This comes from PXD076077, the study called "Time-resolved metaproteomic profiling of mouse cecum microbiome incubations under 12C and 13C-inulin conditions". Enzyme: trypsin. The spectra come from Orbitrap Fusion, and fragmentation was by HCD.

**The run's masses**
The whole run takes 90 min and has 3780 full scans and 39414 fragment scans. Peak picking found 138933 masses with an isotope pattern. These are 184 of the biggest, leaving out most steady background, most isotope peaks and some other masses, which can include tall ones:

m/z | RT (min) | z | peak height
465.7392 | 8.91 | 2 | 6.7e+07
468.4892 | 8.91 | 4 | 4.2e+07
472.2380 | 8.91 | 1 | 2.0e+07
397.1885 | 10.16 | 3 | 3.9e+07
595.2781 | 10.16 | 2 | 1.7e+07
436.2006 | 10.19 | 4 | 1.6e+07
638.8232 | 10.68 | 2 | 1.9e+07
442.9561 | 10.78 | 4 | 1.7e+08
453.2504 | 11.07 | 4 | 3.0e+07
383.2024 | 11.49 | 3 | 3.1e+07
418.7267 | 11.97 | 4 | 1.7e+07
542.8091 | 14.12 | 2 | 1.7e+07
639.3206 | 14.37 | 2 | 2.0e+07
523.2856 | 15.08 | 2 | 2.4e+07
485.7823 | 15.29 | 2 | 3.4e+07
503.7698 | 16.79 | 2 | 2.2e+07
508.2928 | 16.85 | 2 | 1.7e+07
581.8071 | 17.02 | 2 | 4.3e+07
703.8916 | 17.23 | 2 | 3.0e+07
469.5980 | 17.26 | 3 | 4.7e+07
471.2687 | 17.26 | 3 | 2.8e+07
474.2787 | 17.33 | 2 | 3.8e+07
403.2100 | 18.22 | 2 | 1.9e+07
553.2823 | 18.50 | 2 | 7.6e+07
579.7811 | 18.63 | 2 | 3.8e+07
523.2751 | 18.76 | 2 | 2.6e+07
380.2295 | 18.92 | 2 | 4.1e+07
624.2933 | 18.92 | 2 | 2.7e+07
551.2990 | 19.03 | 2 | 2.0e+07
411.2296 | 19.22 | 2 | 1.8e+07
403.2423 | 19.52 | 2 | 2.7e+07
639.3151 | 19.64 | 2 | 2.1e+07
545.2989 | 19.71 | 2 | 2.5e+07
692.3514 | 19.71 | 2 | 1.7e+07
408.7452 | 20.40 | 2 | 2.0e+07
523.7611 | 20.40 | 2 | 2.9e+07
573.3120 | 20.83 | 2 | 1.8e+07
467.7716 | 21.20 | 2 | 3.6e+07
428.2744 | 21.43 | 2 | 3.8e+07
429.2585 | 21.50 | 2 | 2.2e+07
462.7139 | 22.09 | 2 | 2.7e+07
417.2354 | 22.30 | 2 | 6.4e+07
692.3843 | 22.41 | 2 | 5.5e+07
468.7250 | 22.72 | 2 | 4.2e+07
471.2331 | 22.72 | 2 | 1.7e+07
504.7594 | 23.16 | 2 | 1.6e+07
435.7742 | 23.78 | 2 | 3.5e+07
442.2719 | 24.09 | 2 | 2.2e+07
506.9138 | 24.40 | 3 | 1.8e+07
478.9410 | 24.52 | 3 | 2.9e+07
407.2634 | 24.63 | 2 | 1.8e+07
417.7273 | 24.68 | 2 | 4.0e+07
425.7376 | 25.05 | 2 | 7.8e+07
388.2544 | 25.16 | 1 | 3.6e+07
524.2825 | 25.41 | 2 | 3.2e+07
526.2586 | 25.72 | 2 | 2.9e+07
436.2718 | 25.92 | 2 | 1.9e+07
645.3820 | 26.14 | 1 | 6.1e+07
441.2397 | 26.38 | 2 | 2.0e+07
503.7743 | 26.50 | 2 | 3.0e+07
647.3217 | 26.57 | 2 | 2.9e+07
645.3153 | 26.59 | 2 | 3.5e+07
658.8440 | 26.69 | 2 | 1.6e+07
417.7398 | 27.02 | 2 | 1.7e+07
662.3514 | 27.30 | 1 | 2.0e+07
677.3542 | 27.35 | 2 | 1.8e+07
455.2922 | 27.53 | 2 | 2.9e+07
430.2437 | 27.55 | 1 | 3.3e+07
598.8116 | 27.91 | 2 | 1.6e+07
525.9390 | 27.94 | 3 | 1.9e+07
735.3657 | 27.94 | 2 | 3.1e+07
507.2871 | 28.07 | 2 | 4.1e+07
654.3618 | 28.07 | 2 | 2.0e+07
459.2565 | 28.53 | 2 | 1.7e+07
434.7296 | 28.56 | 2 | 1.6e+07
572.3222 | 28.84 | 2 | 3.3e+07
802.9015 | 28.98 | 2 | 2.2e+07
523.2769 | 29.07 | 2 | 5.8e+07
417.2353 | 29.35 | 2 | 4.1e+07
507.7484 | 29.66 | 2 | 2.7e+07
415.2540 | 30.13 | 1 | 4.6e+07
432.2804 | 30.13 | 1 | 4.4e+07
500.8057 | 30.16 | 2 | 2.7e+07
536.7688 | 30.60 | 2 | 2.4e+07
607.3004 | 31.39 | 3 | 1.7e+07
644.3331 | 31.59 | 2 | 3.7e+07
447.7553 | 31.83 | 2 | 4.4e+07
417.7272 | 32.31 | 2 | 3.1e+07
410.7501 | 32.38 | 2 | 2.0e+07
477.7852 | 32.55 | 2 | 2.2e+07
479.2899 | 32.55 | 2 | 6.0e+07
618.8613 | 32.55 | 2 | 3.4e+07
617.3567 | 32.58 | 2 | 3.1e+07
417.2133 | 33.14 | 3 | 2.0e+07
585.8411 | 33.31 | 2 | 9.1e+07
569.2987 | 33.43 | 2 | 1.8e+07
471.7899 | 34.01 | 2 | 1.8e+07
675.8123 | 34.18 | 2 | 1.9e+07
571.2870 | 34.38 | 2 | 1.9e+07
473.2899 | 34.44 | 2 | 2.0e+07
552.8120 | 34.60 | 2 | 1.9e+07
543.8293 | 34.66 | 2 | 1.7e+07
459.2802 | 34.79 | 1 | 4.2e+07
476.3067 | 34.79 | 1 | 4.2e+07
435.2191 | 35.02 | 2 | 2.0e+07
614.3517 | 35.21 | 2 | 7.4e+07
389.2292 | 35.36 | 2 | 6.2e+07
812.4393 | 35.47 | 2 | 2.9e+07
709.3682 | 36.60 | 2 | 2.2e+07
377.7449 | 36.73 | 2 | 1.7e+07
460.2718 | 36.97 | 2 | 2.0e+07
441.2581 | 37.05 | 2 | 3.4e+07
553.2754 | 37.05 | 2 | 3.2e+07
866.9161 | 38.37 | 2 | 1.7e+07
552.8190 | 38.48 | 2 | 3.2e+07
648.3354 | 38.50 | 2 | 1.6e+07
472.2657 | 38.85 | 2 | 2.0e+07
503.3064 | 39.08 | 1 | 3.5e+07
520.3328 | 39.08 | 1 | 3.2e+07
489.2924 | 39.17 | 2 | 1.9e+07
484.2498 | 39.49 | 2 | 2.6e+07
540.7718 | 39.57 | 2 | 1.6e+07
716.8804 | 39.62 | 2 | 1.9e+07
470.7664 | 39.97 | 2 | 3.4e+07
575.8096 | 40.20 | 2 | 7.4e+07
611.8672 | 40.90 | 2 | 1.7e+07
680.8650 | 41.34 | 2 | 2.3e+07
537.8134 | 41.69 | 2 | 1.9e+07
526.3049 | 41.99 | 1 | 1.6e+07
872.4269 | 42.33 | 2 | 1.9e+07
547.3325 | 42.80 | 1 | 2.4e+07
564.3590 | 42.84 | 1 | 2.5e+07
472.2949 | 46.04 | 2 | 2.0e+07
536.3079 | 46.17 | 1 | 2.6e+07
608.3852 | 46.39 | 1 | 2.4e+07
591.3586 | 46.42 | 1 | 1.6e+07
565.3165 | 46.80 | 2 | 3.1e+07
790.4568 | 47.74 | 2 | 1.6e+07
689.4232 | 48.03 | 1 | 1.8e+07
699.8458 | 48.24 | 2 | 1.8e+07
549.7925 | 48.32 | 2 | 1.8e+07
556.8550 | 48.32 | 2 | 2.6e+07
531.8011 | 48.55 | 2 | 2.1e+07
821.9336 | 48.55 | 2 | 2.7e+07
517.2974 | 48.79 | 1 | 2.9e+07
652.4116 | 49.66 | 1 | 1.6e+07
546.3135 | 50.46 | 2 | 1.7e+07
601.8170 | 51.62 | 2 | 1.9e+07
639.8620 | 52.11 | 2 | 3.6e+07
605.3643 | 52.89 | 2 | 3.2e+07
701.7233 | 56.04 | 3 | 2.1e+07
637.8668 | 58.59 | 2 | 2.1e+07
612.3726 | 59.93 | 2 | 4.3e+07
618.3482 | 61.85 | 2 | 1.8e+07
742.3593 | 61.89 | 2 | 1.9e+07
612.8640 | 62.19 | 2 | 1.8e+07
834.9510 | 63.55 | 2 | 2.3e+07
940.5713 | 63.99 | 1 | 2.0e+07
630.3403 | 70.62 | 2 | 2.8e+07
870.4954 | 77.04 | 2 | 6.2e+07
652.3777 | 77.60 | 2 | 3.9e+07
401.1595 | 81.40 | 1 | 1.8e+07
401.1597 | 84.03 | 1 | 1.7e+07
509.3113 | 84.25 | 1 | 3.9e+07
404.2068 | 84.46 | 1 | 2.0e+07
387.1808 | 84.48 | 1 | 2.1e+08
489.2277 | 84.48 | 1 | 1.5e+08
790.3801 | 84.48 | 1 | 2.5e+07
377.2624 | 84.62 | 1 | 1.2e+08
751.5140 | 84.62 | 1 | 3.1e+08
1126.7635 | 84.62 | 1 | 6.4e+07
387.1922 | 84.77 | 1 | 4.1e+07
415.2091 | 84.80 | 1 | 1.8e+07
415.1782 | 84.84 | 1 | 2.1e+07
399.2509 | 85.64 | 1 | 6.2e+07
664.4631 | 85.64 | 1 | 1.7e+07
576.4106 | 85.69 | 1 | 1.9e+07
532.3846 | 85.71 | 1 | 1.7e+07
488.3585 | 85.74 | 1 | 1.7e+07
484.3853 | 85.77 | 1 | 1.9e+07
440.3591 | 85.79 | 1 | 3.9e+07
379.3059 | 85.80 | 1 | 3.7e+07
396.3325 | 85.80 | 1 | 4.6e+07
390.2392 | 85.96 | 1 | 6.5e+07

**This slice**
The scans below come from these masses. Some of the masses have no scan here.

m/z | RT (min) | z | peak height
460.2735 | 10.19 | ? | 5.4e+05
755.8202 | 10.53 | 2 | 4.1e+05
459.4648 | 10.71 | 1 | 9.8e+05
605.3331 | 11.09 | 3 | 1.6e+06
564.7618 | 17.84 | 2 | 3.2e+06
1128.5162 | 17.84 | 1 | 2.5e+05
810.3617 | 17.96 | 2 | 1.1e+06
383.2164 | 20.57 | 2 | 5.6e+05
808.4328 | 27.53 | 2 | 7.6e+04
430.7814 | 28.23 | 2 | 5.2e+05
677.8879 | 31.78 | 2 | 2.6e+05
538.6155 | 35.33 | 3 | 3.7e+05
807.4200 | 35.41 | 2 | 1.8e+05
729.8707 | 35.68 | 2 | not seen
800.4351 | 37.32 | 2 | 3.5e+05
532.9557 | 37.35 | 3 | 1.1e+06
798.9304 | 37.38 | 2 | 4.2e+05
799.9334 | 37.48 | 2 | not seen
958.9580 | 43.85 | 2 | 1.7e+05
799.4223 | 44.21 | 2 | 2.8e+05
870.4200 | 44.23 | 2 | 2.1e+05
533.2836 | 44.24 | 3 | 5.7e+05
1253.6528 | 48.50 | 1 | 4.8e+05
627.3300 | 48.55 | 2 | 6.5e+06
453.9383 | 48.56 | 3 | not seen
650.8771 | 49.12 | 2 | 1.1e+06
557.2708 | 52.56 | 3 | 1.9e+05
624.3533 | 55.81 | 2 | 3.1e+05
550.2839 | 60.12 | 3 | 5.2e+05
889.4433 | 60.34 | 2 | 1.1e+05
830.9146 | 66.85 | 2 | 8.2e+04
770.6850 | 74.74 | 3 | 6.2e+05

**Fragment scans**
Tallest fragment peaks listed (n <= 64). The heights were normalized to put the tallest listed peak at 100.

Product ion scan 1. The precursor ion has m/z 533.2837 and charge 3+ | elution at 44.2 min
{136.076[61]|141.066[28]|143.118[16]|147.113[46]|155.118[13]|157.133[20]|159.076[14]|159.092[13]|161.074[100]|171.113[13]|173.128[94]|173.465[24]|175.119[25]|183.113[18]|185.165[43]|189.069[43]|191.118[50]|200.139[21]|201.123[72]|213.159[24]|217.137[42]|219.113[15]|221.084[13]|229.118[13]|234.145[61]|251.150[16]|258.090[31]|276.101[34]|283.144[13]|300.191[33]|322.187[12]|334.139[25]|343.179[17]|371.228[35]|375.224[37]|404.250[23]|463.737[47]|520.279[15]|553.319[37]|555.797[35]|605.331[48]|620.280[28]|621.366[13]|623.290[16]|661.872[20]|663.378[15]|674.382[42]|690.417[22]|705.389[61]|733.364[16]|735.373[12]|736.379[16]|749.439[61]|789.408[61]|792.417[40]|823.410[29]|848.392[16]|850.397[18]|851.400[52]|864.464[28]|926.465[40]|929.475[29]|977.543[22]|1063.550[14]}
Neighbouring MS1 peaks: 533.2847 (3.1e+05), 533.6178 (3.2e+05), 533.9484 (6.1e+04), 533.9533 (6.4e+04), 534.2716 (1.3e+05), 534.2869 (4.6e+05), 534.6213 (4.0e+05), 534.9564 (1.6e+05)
Assigned peaks: y1+ (147.113); a2+ (161.074); b2+ (189.069); y2+ (234.145); b3-H2O+ (258.090); b3+ (276.101); internal-SLV (300.191); internal-ALH (322.187); internal-SLVA (371.228); y4+ (404.250); y10++ (463.737); y11++ (520.279); y12++ (555.797); y13++ (605.331); y14++ (661.872); y8+ (674.382); y15++ (705.389); y9+ (789.408); y10+ (926.465)
Putative IDs:
- GMSLVALHN[Deamidated]GGGVGISK, 0.99

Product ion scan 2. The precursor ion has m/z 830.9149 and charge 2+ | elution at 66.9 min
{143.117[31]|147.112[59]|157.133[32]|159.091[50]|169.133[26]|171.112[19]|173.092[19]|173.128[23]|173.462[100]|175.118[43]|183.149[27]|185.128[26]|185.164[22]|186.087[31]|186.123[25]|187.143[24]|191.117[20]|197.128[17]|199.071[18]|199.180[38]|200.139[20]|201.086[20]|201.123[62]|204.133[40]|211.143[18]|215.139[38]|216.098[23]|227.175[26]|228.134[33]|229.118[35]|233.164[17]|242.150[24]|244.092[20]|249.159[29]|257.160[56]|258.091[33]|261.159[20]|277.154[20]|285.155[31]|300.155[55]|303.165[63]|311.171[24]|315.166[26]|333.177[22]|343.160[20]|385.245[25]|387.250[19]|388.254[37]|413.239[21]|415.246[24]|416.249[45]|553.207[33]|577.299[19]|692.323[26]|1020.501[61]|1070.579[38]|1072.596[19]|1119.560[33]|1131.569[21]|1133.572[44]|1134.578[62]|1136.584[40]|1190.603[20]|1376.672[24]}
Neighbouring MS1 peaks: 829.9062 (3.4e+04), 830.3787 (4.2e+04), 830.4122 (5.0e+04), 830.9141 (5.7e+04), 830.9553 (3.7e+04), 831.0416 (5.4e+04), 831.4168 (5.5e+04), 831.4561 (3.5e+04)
Assigned peaks: y1+ (147.112); b3+ (186.087); y2-H2O+ (186.123); y2+ (204.133); a4+ (257.160); b4+ (285.155); y3-H2O+ (315.166); y3+ (333.177); y5+ (577.299); y6+ (692.323); y9+ (1020.501); y10+ (1119.560); y11+ (1190.603); y13+ (1376.672)
Putative IDs:
- AGGVADAVSLQDMLEGK, 0.99

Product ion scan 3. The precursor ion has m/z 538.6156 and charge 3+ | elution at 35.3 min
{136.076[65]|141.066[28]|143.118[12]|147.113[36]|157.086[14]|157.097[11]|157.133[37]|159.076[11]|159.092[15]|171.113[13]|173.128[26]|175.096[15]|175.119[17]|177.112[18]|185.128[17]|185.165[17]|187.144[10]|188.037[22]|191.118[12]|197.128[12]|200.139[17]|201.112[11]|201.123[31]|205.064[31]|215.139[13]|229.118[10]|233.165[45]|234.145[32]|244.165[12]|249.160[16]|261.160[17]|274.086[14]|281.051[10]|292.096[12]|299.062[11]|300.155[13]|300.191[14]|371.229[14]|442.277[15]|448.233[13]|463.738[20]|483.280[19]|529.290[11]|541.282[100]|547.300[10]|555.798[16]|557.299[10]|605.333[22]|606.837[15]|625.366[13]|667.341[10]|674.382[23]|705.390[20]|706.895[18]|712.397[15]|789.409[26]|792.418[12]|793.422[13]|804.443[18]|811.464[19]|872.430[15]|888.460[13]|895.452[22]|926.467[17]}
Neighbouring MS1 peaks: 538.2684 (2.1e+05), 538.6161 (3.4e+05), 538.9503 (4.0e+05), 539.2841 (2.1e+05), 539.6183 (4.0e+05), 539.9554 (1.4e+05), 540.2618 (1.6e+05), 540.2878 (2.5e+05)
Relative to scan 1, this peptide measures about 16.00 Da heavier. Shared peaks include scan 1's y2+, y8+, y9+, y10+, y10++, y12++, y13++ and y15++. Shifted by that mass: that scan's b2+ to 205.064, b3+ to 292.096.
Assigned peaks: b2-CH4SO+ (141.066); y1+ (147.113); b2+ (205.064); y2+ (234.145); b3-H2O+ (274.086); b3+ (292.096); internal-SLV (300.191); internal-SLVA (371.229); y10++ (463.738); y12++ (555.798); y13++ (605.333); y8+ (674.382); y15++ (705.390); y9+ (789.409); y10+ (926.467)
Putative IDs:
- GM[Oxidation]SLVALHN[Deamidated]GGGVGISK, 0.99

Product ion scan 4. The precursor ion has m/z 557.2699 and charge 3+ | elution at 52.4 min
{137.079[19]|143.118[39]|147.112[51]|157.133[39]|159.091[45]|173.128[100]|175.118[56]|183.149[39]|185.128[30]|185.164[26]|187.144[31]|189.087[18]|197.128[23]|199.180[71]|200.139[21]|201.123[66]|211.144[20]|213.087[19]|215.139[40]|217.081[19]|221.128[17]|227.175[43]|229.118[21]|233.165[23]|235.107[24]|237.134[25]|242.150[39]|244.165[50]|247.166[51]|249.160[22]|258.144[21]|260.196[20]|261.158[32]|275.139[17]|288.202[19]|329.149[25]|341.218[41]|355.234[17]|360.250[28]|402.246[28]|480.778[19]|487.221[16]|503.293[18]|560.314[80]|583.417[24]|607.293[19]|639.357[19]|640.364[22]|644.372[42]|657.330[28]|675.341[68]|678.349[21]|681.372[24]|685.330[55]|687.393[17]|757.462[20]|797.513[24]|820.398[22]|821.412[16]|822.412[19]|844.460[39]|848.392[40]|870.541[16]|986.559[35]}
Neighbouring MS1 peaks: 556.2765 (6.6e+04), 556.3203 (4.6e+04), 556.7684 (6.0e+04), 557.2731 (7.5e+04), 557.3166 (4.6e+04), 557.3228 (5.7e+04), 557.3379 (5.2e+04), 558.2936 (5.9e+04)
Assigned peaks: y1+ (175.118); b2+ (237.134); y3+ (402.246); y4+ (503.293); y5+ (560.314); y10++ (607.293); y6-H2O+ (657.330); y6+ (675.341); b6+ (685.330); a7+ (820.398); y7+ (822.412); b7+ (848.392)
Putative IDs:
- VHYGLDYFDGTLNR, 0.99

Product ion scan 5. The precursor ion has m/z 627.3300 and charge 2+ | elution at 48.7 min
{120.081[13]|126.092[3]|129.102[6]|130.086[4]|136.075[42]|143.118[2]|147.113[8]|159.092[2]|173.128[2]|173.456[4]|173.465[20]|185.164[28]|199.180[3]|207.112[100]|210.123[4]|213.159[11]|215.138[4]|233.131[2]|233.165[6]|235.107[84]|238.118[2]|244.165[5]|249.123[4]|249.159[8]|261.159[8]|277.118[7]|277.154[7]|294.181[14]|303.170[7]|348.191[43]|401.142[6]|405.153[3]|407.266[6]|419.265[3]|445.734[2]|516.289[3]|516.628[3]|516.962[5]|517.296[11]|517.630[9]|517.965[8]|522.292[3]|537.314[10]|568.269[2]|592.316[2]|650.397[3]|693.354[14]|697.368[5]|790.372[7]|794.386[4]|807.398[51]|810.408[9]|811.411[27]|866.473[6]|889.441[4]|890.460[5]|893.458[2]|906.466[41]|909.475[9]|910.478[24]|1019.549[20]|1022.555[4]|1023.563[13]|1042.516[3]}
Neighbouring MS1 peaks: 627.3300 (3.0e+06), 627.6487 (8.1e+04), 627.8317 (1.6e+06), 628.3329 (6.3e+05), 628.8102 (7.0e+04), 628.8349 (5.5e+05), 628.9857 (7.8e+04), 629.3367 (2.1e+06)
Assigned peaks: immonium F (120.081); y1-H2O+ (129.102); y1-NH3+ (130.086); immonium Y (136.075); y1+ (147.113); internal-LV-CO (185.164); a2+ (207.112); internal-LV (213.159); internal-IF-CO (233.165); b2+ (235.107); internal-IF (261.159); y2-NH3+ (277.154); y2+ (294.181); b3+ (348.191); internal-NGND (401.142); y3+ (407.266); y4+ (522.292); y6+ (693.354); y7-NH3+ (790.372); y7+ (807.398); y8-NH3+ (889.441); y8+ (906.466); y9+ (1019.549)
Putative IDs:
- AYLVNGNDIFK, 0.99

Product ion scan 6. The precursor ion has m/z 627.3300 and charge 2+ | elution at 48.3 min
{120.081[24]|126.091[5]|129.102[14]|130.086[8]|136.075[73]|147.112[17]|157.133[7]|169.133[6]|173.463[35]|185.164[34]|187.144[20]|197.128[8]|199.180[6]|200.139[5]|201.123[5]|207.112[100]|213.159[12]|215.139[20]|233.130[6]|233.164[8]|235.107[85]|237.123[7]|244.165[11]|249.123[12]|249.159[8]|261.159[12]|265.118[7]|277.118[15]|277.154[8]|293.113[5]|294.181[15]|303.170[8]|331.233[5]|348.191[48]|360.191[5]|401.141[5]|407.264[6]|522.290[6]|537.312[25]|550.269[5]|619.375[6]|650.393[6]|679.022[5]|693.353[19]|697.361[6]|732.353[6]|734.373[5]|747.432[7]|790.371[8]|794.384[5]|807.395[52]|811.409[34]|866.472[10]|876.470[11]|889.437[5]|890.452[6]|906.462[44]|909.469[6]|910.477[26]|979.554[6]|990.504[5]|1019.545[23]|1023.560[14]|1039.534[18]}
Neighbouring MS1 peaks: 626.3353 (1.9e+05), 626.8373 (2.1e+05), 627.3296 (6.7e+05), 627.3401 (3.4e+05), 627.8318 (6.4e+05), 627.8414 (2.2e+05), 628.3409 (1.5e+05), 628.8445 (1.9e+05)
The same precursor as scan 5 and at about the same time. Recurring here: that scan's y1+, y2+, y3+, y4+, y6+, y7+, y8+ and y9+.
Assigned peaks: immonium F (120.081); y1-H2O+ (129.102); y1-NH3+ (130.086); immonium Y (136.075); y1+ (147.112); internal-LV-CO (185.164); a2+ (207.112); internal-LV (213.159); internal-IF-CO (233.164); b2+ (235.107); internal-IF (261.159); y2-NH3+ (277.154); y2+ (294.181); b3+ (348.191); internal-NGND (401.141); y3+ (407.264); y4+ (522.290); y6+ (693.353); b7+ (732.353); y7-NH3+ (790.371); y7+ (807.395); y8-NH3+ (889.437); y8+ (906.462); y9+ (1019.545)
Putative IDs:
- AYLVNGNDIFK, 0.99

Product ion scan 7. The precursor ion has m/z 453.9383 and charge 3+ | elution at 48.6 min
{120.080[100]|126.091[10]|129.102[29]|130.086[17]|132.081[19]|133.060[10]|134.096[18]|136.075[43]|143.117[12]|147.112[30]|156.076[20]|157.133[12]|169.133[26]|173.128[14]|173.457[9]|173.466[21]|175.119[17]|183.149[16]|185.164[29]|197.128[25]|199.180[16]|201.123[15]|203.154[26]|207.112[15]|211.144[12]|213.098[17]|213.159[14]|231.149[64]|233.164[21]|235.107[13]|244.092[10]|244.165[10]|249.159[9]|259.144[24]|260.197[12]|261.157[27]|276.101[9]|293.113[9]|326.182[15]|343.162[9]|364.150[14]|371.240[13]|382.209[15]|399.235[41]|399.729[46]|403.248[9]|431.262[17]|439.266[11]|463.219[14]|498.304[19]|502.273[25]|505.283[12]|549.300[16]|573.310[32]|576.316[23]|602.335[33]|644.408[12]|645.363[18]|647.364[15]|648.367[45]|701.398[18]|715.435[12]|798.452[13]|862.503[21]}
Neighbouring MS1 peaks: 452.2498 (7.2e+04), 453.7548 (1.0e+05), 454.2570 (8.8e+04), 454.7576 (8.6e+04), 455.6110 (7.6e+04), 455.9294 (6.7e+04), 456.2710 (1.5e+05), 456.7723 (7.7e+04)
Assigned peaks: immonium F (120.080); y1-H2O+ (129.102); y1-NH3+ (130.086); y1+ (147.112); y4++ (244.165); y2+ (260.197); internal-DQV (343.162); a4+ (371.240); b4-NH3+ (382.209); b4+ (399.235); b5+ (498.304); y6+ (715.435); y7+ (862.503)
Putative IDs:
- KGNVVFLDQVLK, 0.99

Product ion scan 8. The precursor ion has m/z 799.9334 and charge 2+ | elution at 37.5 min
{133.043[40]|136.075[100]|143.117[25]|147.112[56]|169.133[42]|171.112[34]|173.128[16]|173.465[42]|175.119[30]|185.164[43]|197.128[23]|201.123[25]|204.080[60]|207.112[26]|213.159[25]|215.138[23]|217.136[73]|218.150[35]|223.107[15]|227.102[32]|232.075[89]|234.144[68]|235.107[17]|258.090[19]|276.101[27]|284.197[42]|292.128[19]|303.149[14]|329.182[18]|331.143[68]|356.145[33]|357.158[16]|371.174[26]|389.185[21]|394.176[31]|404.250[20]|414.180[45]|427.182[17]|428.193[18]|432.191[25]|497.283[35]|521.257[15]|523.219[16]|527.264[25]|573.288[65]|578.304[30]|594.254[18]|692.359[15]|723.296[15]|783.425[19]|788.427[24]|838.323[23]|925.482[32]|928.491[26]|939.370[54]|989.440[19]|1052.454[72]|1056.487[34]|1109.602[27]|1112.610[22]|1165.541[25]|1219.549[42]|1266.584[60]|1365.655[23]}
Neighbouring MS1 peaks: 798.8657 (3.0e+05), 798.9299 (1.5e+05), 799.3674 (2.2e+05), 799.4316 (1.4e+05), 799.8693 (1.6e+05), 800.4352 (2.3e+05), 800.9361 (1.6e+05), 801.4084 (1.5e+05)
Assigned peaks: y1+ (147.112); y2+ (234.144); b3-H2O+ (258.090); b3+ (276.101); y8-NH3++ (329.182); b4-H2O+ (371.174); b4+ (389.185); y4+ (404.250); y9+ (788.427); y10+ (925.482); y12+ (1109.602)
Putative IDs:
- GMSLVALHNGGGVGISK picked at isotope +2, 0.99

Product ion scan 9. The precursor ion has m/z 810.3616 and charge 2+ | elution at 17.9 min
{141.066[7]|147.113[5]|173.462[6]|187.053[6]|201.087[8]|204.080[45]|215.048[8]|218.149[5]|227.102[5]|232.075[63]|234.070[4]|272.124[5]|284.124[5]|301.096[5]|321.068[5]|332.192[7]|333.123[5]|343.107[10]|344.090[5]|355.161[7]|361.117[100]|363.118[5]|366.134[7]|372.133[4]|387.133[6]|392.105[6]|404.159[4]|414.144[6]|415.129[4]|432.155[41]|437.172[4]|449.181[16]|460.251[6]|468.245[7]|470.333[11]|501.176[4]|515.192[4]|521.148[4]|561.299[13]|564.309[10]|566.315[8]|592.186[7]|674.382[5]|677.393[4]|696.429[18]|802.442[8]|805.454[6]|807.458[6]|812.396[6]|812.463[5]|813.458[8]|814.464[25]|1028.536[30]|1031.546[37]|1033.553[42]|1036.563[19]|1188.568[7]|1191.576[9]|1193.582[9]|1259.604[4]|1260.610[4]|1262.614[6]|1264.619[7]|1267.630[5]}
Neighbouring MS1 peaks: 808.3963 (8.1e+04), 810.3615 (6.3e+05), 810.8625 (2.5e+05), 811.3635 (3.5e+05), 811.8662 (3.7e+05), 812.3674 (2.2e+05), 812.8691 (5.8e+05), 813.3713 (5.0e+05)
Assigned peaks: y1+ (147.113); internal-AE (201.087); a2+ (204.080); y2+ (218.149); internal-PE (227.102); b2+ (232.075); internal-AEA (272.124); internal-PEG (284.124); y3+ (332.192); a3+ (333.123); b3-H2O+ (343.107); internal-PEGA (355.161); b3+ (361.117); internal-C[Carbamidomethyl]PE (387.133); a4+ (404.159); b4-H2O+ (414.144); b4+ (432.155); y4+ (460.251); internal-PEGAI (468.245); y5+ (561.299); b5+ (592.186); y6+ (674.382); y8+ (802.442); y10+ (1028.536); y11+ (1188.568); y12+ (1259.604); y12+ isotope (1260.610)
Putative IDs:
- C[Carbamidomethyl]AEAC[Carbamidomethyl]PEGAITQNAK, 0.99

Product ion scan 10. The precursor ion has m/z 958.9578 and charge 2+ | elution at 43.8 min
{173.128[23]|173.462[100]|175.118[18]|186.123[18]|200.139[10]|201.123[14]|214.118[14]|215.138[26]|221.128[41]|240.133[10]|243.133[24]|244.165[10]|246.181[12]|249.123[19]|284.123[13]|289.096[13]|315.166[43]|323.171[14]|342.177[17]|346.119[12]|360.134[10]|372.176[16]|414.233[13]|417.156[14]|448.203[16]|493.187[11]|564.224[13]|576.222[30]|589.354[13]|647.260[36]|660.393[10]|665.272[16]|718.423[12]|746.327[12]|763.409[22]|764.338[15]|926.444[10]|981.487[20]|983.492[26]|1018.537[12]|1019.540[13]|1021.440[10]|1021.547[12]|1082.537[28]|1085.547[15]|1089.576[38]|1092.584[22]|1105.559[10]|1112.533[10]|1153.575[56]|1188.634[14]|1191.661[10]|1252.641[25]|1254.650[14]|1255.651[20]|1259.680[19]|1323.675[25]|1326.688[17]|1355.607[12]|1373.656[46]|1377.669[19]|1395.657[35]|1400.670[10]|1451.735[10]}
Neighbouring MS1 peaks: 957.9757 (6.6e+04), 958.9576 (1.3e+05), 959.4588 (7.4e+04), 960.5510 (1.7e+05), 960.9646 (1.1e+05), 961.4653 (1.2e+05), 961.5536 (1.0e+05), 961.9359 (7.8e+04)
Assigned peaks: a2+ (221.128); y2+ (246.181); b2+ (249.123); internal-C[Carbamidomethyl]GA (289.096); internal-GC[Carbamidomethyl]GA (346.119); internal-C[Carbamidomethyl]GAA (360.134); b6-H2O+ (576.222); y5+ (589.354); b7-H2O+ (647.260); y6+ (660.393); b7+ (665.272); b8-H2O+ (746.327); b8+ (764.338); y9+ (981.487); y10-CH4SO+ (1018.537); y10-CH4SO+ isotope (1019.540); y10+ (1082.537); y11-CH4SO+ (1089.576); y11+ (1153.575); y12+ (1252.641); y13-CH4SO+ (1259.680); y13+ (1323.675); y15+ (1451.735)
Putative IDs:
- TFGC[Carbamidomethyl]GAAVATSSM[Oxidation]ATELVK, 0.99

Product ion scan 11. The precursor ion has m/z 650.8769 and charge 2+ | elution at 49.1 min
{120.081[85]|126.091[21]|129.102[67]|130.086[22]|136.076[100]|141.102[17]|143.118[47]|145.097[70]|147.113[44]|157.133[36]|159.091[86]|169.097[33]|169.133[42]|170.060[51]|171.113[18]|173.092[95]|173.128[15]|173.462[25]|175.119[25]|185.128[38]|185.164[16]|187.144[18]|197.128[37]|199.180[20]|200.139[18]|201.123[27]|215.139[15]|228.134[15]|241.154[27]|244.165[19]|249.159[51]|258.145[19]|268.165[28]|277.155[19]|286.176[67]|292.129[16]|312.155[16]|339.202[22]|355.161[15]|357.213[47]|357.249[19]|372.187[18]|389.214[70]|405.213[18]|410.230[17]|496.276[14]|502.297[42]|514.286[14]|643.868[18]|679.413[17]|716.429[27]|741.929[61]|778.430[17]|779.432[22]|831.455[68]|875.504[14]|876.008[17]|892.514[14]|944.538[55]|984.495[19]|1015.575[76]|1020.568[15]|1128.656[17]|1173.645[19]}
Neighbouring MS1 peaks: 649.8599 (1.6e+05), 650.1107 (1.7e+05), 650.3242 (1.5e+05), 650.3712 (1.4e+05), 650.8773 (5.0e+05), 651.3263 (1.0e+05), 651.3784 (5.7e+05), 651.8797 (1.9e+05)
Assigned peaks: y1-H2O+ (129.102); y1-NH3+ (130.086); a2+ (145.097); y1+ (147.113); b2+ (173.092); y2-NH3+ (258.145); b3-H2O+ (268.165); b3+ (286.176); b4-H2O+ (339.202); b4+ (357.213); y3-NH3+ (372.187); y3+ (389.214); y4+ (502.297); y6+ (716.429); y7+ (831.455); y8+ (944.538); y9+ (1015.575); y10+ (1128.656)
Putative IDs:
- TALALDTIINQK, 0.55
- TAIAIDTIINQK, 0.20
- TAIAIDTILNQK, 0.10
- TAIALDTIINQK, 0.10

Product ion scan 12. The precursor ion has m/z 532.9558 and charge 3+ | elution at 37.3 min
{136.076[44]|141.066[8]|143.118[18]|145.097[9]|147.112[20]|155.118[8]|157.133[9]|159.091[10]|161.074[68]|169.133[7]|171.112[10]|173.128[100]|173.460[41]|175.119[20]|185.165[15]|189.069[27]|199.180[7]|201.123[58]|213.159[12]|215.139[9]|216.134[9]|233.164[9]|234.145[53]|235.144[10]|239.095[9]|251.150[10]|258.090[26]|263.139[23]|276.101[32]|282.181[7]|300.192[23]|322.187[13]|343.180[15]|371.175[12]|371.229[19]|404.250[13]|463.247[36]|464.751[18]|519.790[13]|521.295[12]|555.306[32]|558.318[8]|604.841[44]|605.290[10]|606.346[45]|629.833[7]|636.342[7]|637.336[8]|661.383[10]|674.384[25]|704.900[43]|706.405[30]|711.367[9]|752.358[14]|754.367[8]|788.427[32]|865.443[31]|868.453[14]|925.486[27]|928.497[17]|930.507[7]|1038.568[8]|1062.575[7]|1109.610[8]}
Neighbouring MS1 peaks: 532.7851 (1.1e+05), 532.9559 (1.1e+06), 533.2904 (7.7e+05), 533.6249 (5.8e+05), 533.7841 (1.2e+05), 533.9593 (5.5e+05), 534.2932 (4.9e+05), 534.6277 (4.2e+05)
Relative to scan 1, this peptide measures about 0.98 Da lighter. Recurring here: scan 1's b2+, b3+, y1+, y2+, y4+ and y8+. Moved by the same mass, divided by the ion's charge: scan 1's y9+ to 788.427, y10+ to 925.486, y10++ to 463.247, y11++ to 519.790, y12++ to 555.306.
Assigned peaks: internal-VA-CO (143.118); y1+ (147.112); a2+ (161.074); internal-VA (171.112); internal-SL-CO (173.128); internal-LV-CO (185.165); b2+ (189.069); internal-SL (201.123); internal-LV (213.159); y2-H2O+ (216.134); y2+ (234.145); internal-LH (251.150); b3-H2O+ (258.090); b3+ (276.101); internal-SLV-H2O (282.181); internal-SLV (300.192); internal-ALH (322.187); b4-H2O+ (371.175); internal-SLVA (371.229); y4+ (404.250); y10++ (463.247); y11++ (519.790); y12++ (555.306); y13++ (604.841); y14++ (661.383); y8+ (674.384); y15++ (704.900); y9+ (788.427); y10+ (925.486); y11+ (1038.568); y12+ (1109.610)
Putative IDs:
- GMSLVALHNGGGVGISK, 0.99

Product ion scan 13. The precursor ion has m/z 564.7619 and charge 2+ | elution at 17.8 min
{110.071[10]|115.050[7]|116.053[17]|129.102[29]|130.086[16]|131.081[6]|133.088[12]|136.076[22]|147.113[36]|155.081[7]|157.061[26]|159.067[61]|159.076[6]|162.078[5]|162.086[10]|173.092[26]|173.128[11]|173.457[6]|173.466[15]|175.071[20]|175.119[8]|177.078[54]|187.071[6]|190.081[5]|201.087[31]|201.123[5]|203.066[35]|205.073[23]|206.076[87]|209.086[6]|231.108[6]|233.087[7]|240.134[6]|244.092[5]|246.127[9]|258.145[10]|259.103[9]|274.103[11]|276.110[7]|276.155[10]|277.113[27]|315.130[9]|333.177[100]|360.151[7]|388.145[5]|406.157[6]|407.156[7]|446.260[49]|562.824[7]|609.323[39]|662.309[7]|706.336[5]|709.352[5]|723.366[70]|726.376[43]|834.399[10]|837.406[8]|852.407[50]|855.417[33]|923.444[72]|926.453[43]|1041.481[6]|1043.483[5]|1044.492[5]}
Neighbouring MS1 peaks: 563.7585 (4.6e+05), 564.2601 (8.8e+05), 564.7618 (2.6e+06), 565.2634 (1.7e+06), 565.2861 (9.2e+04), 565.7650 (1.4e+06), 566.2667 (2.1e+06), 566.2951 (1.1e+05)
Assigned peaks: y1-H2O+ (129.102); y1-NH3+ (130.086); immonium Y (136.076); y1+ (147.113); internal-DA-CO (159.076); internal-AE-CO (173.092); a2+ (175.071); internal-DA (187.071); internal-AE (201.087); b2+ (203.066); internal-EN (244.092); y2-H2O+ (258.145); b3+ (274.103); y2+ (276.155); internal-AEN (315.130); y3+ (333.177); internal-ENY (407.156); y4+ (446.260); y5+ (609.323); y6-NH3+ (706.336); y6+ (723.366); y7-H2O+ (834.399); y7+ (852.407); y8+ (923.444)
Putative IDs:
- SDAENYLGEK picked at isotope +3, 0.99

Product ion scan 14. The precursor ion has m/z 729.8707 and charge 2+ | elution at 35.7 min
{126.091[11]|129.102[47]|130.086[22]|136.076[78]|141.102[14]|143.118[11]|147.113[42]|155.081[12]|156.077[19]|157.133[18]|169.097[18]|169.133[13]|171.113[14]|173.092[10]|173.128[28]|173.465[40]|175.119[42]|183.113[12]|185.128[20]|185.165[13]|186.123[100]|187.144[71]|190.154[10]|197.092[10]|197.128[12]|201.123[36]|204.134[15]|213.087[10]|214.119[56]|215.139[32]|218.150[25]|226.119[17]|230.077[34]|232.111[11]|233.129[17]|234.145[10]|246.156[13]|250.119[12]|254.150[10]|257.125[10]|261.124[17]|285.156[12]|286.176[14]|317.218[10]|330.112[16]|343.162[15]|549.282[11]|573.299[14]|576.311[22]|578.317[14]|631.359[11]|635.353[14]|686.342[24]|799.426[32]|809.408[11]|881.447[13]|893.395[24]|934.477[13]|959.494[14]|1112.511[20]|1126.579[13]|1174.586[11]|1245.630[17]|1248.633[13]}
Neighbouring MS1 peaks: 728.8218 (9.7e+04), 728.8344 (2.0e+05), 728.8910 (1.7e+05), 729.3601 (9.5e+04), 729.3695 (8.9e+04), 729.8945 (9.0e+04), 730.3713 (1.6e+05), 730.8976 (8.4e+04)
Assigned peaks: y1-H2O+ (129.102); y1-NH3+ (130.086); y1+ (147.113); a2+ (186.123); b2-NH3+ (197.092); y2-NH3+ (201.123); b2+ (214.119); y2+ (218.150); b3+ (285.156); y5+ (631.359); y8+ (959.494); y10+ (1174.586); y11+ (1245.630)
Putative IDs:
- NVANTDNVNWIAK, 0.99

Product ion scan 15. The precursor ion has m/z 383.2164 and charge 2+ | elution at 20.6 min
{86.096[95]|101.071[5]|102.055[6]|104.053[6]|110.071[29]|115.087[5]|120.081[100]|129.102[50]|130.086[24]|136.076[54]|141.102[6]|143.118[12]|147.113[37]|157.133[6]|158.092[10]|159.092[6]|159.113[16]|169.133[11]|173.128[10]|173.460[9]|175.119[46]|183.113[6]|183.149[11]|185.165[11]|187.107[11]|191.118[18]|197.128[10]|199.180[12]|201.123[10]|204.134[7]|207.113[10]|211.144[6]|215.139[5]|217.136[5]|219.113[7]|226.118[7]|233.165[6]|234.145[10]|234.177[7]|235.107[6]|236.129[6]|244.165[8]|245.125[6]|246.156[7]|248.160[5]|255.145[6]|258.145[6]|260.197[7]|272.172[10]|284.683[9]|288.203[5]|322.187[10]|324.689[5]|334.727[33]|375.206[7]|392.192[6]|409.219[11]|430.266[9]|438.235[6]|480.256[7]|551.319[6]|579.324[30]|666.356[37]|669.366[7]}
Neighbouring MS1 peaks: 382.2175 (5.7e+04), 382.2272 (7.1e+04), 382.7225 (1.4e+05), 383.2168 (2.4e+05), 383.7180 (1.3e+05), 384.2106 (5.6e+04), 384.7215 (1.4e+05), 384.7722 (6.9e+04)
Assigned peaks: no assignments
Putative IDs: no reliable match

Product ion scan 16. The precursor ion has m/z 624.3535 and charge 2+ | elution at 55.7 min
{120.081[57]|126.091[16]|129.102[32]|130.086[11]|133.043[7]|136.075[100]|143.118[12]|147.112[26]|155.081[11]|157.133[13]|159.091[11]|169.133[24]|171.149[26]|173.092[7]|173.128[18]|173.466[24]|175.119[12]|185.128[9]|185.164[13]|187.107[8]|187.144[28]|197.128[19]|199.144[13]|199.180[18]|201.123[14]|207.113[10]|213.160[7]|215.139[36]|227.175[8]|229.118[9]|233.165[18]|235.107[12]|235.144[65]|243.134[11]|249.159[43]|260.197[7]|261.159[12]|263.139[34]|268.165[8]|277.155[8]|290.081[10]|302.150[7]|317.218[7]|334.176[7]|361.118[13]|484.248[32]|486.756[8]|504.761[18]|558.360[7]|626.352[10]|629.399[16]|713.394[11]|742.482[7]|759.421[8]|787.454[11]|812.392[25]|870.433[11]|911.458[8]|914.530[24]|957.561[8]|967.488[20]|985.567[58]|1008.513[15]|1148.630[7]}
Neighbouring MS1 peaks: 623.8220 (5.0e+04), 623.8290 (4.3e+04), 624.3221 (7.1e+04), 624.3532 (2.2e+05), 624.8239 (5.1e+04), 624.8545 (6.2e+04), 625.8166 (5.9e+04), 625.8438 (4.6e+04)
Assigned peaks: y1-H2O+ (129.102); y1-NH3+ (130.086); immonium Y (136.075); y1+ (147.112); a2+ (235.144); y2+ (260.197); b2+ (263.139); y3+ (317.218); b3+ (334.176); y6+ (558.360); y7+ (629.399); y8+ (742.482); y10+ (914.530); y11+ (985.567); y12+ (1148.630)
Putative IDs:
- VYAGDIAAAVGLK, 0.99

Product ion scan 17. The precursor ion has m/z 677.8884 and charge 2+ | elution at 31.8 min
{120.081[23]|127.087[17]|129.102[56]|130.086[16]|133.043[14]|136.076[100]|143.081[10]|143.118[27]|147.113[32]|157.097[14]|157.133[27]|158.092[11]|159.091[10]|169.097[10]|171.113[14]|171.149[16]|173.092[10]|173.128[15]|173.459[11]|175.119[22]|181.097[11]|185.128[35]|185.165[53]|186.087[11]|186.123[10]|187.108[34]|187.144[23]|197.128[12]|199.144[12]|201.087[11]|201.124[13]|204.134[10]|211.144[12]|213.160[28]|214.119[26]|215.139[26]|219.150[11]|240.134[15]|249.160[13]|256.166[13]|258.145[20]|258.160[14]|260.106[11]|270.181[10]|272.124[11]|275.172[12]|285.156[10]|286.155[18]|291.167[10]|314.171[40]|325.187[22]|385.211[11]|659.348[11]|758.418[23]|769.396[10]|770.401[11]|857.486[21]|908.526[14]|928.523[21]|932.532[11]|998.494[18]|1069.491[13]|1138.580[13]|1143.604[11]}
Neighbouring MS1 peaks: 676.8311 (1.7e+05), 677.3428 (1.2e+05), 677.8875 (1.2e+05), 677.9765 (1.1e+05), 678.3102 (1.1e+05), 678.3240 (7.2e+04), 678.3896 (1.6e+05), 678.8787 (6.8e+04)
Assigned peaks: y1-H2O+ (129.102); y1-NH3+ (130.086); y1+ (147.113); a2+ (157.133); b2+ (185.128); y2-NH3+ (258.145); internal-AVV (270.181); y2+ (275.172); internal-GVQ (285.156); b3+ (314.171); internal-AELA (385.211); y6+ (659.348); y7+ (758.418); y8+ (857.486); y9+ (928.523)
Putative IDs:
- IAELAVVNNGVQK, 0.99

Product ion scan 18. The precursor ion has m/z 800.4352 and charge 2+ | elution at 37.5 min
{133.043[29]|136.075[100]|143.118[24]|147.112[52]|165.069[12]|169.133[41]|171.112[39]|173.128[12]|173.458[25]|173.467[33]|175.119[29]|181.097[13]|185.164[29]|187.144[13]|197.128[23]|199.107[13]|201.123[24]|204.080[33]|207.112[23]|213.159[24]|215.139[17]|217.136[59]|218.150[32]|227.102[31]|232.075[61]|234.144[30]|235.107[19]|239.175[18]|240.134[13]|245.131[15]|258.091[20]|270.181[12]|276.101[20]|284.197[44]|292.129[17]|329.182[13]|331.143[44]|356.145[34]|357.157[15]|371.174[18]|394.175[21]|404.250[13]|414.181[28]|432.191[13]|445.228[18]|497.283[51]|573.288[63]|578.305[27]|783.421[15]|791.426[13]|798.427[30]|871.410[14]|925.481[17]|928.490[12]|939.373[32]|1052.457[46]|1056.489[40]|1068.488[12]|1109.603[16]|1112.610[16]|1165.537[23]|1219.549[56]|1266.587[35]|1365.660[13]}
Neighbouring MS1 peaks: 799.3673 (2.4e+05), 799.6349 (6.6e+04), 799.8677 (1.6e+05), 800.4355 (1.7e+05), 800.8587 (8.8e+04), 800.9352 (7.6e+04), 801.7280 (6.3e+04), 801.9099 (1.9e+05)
Assigned peaks: y1+ (147.112); y2+ (234.144); b3-H2O+ (258.091); b3+ (276.101); y8-NH3++ (329.182); b4-H2O+ (371.174); y4+ (404.250); b8-H2O+ (791.426); y10+ (925.481); y12+ (1109.603)
Putative IDs:
- GMSLVALHNGGGVGISK picked at isotope +3, 0.70

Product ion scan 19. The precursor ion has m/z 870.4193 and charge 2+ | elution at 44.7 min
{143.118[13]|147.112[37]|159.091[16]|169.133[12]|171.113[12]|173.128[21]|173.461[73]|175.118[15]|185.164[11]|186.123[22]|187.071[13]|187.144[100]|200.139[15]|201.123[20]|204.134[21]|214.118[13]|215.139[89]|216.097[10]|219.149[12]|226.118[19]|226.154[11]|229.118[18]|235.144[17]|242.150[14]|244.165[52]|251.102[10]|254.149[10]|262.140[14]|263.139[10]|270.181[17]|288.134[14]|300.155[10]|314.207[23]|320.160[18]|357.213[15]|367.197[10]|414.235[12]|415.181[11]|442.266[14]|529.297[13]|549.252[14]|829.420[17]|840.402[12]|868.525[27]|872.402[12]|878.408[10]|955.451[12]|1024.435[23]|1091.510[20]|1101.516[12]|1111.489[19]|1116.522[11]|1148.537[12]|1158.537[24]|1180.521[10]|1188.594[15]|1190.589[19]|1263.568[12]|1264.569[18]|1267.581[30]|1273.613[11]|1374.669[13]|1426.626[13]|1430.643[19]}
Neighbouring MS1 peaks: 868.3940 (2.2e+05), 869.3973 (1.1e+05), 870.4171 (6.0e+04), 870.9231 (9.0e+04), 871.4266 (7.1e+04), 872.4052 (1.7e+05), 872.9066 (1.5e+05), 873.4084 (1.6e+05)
Assigned peaks: y1+ (147.112); a2+ (187.144); b2+ (215.139); y2+ (262.140); b3+ (314.207); internal-VYG (320.160); y5+ (549.252); y8+ (878.408); y12+ (1263.568); y12+ isotope (1264.569); y13+ (1426.626)
Putative IDs:
- TIVYGVNDDTLTADDK, 0.90

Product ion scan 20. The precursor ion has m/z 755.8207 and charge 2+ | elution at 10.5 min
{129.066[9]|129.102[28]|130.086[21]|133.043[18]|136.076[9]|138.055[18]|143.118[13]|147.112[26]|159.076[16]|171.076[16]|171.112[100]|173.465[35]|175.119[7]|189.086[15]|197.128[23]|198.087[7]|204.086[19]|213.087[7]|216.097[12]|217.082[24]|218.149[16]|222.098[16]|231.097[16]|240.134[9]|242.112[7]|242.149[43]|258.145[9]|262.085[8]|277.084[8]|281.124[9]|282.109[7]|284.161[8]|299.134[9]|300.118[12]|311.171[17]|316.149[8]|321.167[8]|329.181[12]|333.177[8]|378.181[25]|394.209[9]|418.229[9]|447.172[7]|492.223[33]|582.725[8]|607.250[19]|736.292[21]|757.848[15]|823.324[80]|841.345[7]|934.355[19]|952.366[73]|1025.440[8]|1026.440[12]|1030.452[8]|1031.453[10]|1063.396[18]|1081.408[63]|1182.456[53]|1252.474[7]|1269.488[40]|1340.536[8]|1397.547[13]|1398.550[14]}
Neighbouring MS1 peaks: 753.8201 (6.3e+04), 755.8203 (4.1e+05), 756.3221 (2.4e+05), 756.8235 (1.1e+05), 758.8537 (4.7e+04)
Assigned peaks: internal-GA (129.066); y1-H2O+ (129.102); y1-NH3+ (130.086); immonium C(cam) (133.043); a2+ (143.118); y1+ (147.112); internal-AS (159.076); internal-ST-H2O (171.076); b2+ (171.112); internal-ST (189.086); internal-GAS-H2O (198.087); internal-TE-H2O (213.087); internal-GAS (216.097); internal-ES (217.082); y2+ (218.149); internal-TE (231.097); b3+ (242.149); b4-H2O+ (311.171); b4+ (329.181); y3+ (378.181); internal-STEE (447.172); y4+ (492.223); y10-H2O++ (582.725); y5+ (607.250); y6+ (736.292); y7+ (823.324); y8-H2O+ (934.355); y8+ (952.366); y9-H2O+ (1063.396); y9+ (1081.408); y10+ (1182.456); y11+ (1269.488); y12+ (1340.536); y13+ (1397.547); y13+ isotope (1398.550)
Putative IDs:
- LGASTEESEDNC[Carbamidomethyl]AK, 0.99

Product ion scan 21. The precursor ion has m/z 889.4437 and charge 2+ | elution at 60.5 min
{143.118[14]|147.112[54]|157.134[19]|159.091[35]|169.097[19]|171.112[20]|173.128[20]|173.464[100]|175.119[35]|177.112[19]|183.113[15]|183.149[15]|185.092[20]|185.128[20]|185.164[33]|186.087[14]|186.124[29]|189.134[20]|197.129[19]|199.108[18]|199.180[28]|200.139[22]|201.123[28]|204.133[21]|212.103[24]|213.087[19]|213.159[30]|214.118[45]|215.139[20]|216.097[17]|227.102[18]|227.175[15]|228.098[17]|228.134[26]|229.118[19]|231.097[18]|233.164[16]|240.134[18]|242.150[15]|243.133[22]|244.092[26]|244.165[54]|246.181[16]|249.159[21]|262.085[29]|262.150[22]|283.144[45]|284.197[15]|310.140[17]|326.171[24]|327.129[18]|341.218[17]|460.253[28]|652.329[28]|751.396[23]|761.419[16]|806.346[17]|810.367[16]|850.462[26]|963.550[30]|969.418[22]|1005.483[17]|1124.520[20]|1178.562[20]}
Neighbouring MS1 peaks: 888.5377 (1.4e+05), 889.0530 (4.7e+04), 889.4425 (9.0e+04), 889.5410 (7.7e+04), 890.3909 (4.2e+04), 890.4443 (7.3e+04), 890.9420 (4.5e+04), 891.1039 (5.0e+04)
Assigned peaks: no assignments
Putative IDs: unknown

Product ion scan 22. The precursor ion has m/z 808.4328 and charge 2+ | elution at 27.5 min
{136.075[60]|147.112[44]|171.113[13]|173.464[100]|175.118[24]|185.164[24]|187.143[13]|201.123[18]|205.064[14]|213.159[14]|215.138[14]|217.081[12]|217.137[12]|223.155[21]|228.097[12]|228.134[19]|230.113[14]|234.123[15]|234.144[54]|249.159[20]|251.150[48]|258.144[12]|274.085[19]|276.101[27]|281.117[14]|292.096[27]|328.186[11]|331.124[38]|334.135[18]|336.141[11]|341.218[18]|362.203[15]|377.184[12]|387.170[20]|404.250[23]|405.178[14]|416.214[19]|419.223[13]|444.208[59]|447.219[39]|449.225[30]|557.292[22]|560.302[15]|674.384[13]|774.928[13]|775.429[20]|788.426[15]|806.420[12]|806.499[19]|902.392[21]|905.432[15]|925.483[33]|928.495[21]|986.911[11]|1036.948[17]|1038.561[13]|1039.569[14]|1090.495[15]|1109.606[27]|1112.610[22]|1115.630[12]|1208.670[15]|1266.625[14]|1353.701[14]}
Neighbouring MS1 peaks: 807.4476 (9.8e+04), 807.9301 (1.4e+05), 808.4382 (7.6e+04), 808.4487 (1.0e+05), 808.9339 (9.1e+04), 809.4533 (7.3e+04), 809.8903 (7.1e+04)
Assigned peaks: y1+ (147.112); b2+ (205.064); b3-CH4SO+ (228.097); y2+ (234.144); internal-GIS (258.144); b3-H2O+ (274.085); b3+ (292.096); a4+ (377.184); b4-H2O+ (387.170); y4+ (404.250); b4+ (405.178); y8+ (674.384); prec-CH4SO++ (774.928); prec-CH4SO++ isotope (775.429); y9+ (788.426); y10+ (925.483); y11+ (1038.561); y11+ isotope (1039.569); y12+ (1109.606); y13+ (1208.670); b14+ (1266.625)
Putative IDs:
- GM[Oxidation]SLVALHNGGGVGISK picked at isotope +3, 0.99

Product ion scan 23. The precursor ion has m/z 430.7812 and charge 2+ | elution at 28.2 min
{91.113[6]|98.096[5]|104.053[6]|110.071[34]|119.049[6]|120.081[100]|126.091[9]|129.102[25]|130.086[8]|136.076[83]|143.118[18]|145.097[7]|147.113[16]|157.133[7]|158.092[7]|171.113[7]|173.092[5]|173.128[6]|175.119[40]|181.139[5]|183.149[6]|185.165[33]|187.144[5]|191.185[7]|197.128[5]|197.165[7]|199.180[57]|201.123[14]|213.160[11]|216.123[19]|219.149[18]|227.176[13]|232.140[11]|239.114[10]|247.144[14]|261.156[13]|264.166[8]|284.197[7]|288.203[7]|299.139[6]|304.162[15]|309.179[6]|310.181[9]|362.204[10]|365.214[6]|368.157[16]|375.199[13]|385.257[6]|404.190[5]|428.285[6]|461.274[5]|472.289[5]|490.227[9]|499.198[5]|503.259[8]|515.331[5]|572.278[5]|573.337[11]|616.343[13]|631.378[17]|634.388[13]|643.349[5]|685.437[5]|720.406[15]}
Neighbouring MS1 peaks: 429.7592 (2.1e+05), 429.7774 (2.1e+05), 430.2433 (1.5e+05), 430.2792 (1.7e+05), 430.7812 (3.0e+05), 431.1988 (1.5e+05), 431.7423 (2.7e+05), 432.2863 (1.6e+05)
Assigned peaks: y1-H2O+ (129.102); y1-NH3+ (130.086); y1+ (147.113); a2+ (199.180); b2+ (227.176); y2+ (261.156); b3+ (284.197); y3+ (362.204); y4+ (461.274); y6+ (631.378)
Putative IDs:
- LLGIVTNK picked at isotope +3, 0.85

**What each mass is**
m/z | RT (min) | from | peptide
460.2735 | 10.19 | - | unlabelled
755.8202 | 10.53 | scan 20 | LGASTEESEDNC[Carbamidomethyl]AK
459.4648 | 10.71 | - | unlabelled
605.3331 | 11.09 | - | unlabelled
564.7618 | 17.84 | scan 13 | SDAENYLGEK picked at isotope +3
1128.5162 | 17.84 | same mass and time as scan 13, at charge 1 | SDAENYLGEK picked at isotope +3
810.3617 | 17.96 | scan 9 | C[Carbamidomethyl]AEAC[Carbamidomethyl]PEGAITQNAK
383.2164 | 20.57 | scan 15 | unlabelled
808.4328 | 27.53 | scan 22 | GM[Oxidation]SLVALHNGGGVGISK picked at isotope +3
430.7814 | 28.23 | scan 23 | LLGIVTNK picked at isotope +3
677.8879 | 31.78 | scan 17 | IAELAVVNNGVQK
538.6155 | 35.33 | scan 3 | GM[Oxidation]SLVALHN[Deamidated]GGGVGISK
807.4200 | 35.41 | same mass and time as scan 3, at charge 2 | GM[Oxidation]SLVALHN[Deamidated]GGGVGISK
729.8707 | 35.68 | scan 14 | NVANTDNVNWIAK
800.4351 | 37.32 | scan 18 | GMSLVALHNGGGVGISK picked at isotope +3 (uncertain)
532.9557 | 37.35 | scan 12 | GMSLVALHNGGGVGISK
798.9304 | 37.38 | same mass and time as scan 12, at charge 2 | GMSLVALHNGGGVGISK
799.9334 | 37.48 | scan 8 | GMSLVALHNGGGVGISK picked at isotope +2
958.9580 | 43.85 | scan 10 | TFGC[Carbamidomethyl]GAAVATSSM[Oxidation]ATELVK
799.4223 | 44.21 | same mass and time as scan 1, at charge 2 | GMSLVALHN[Deamidated]GGGVGISK
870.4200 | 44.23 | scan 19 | TIVYGVNDDTLTADDK
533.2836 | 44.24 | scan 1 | GMSLVALHN[Deamidated]GGGVGISK
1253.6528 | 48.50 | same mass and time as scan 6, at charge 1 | AYLVNGNDIFK
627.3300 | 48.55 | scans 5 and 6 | AYLVNGNDIFK
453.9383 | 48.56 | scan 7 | KGNVVFLDQVLK
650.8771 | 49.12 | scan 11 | TALALDTIINQK (I or L uncertain)
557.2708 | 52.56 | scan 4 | VHYGLDYFDGTLNR
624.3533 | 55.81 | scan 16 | VYAGDIAAAVGLK
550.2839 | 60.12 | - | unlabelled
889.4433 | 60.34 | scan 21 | unlabelled
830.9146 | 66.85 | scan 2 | AGGVADAVSLQDMLEGK
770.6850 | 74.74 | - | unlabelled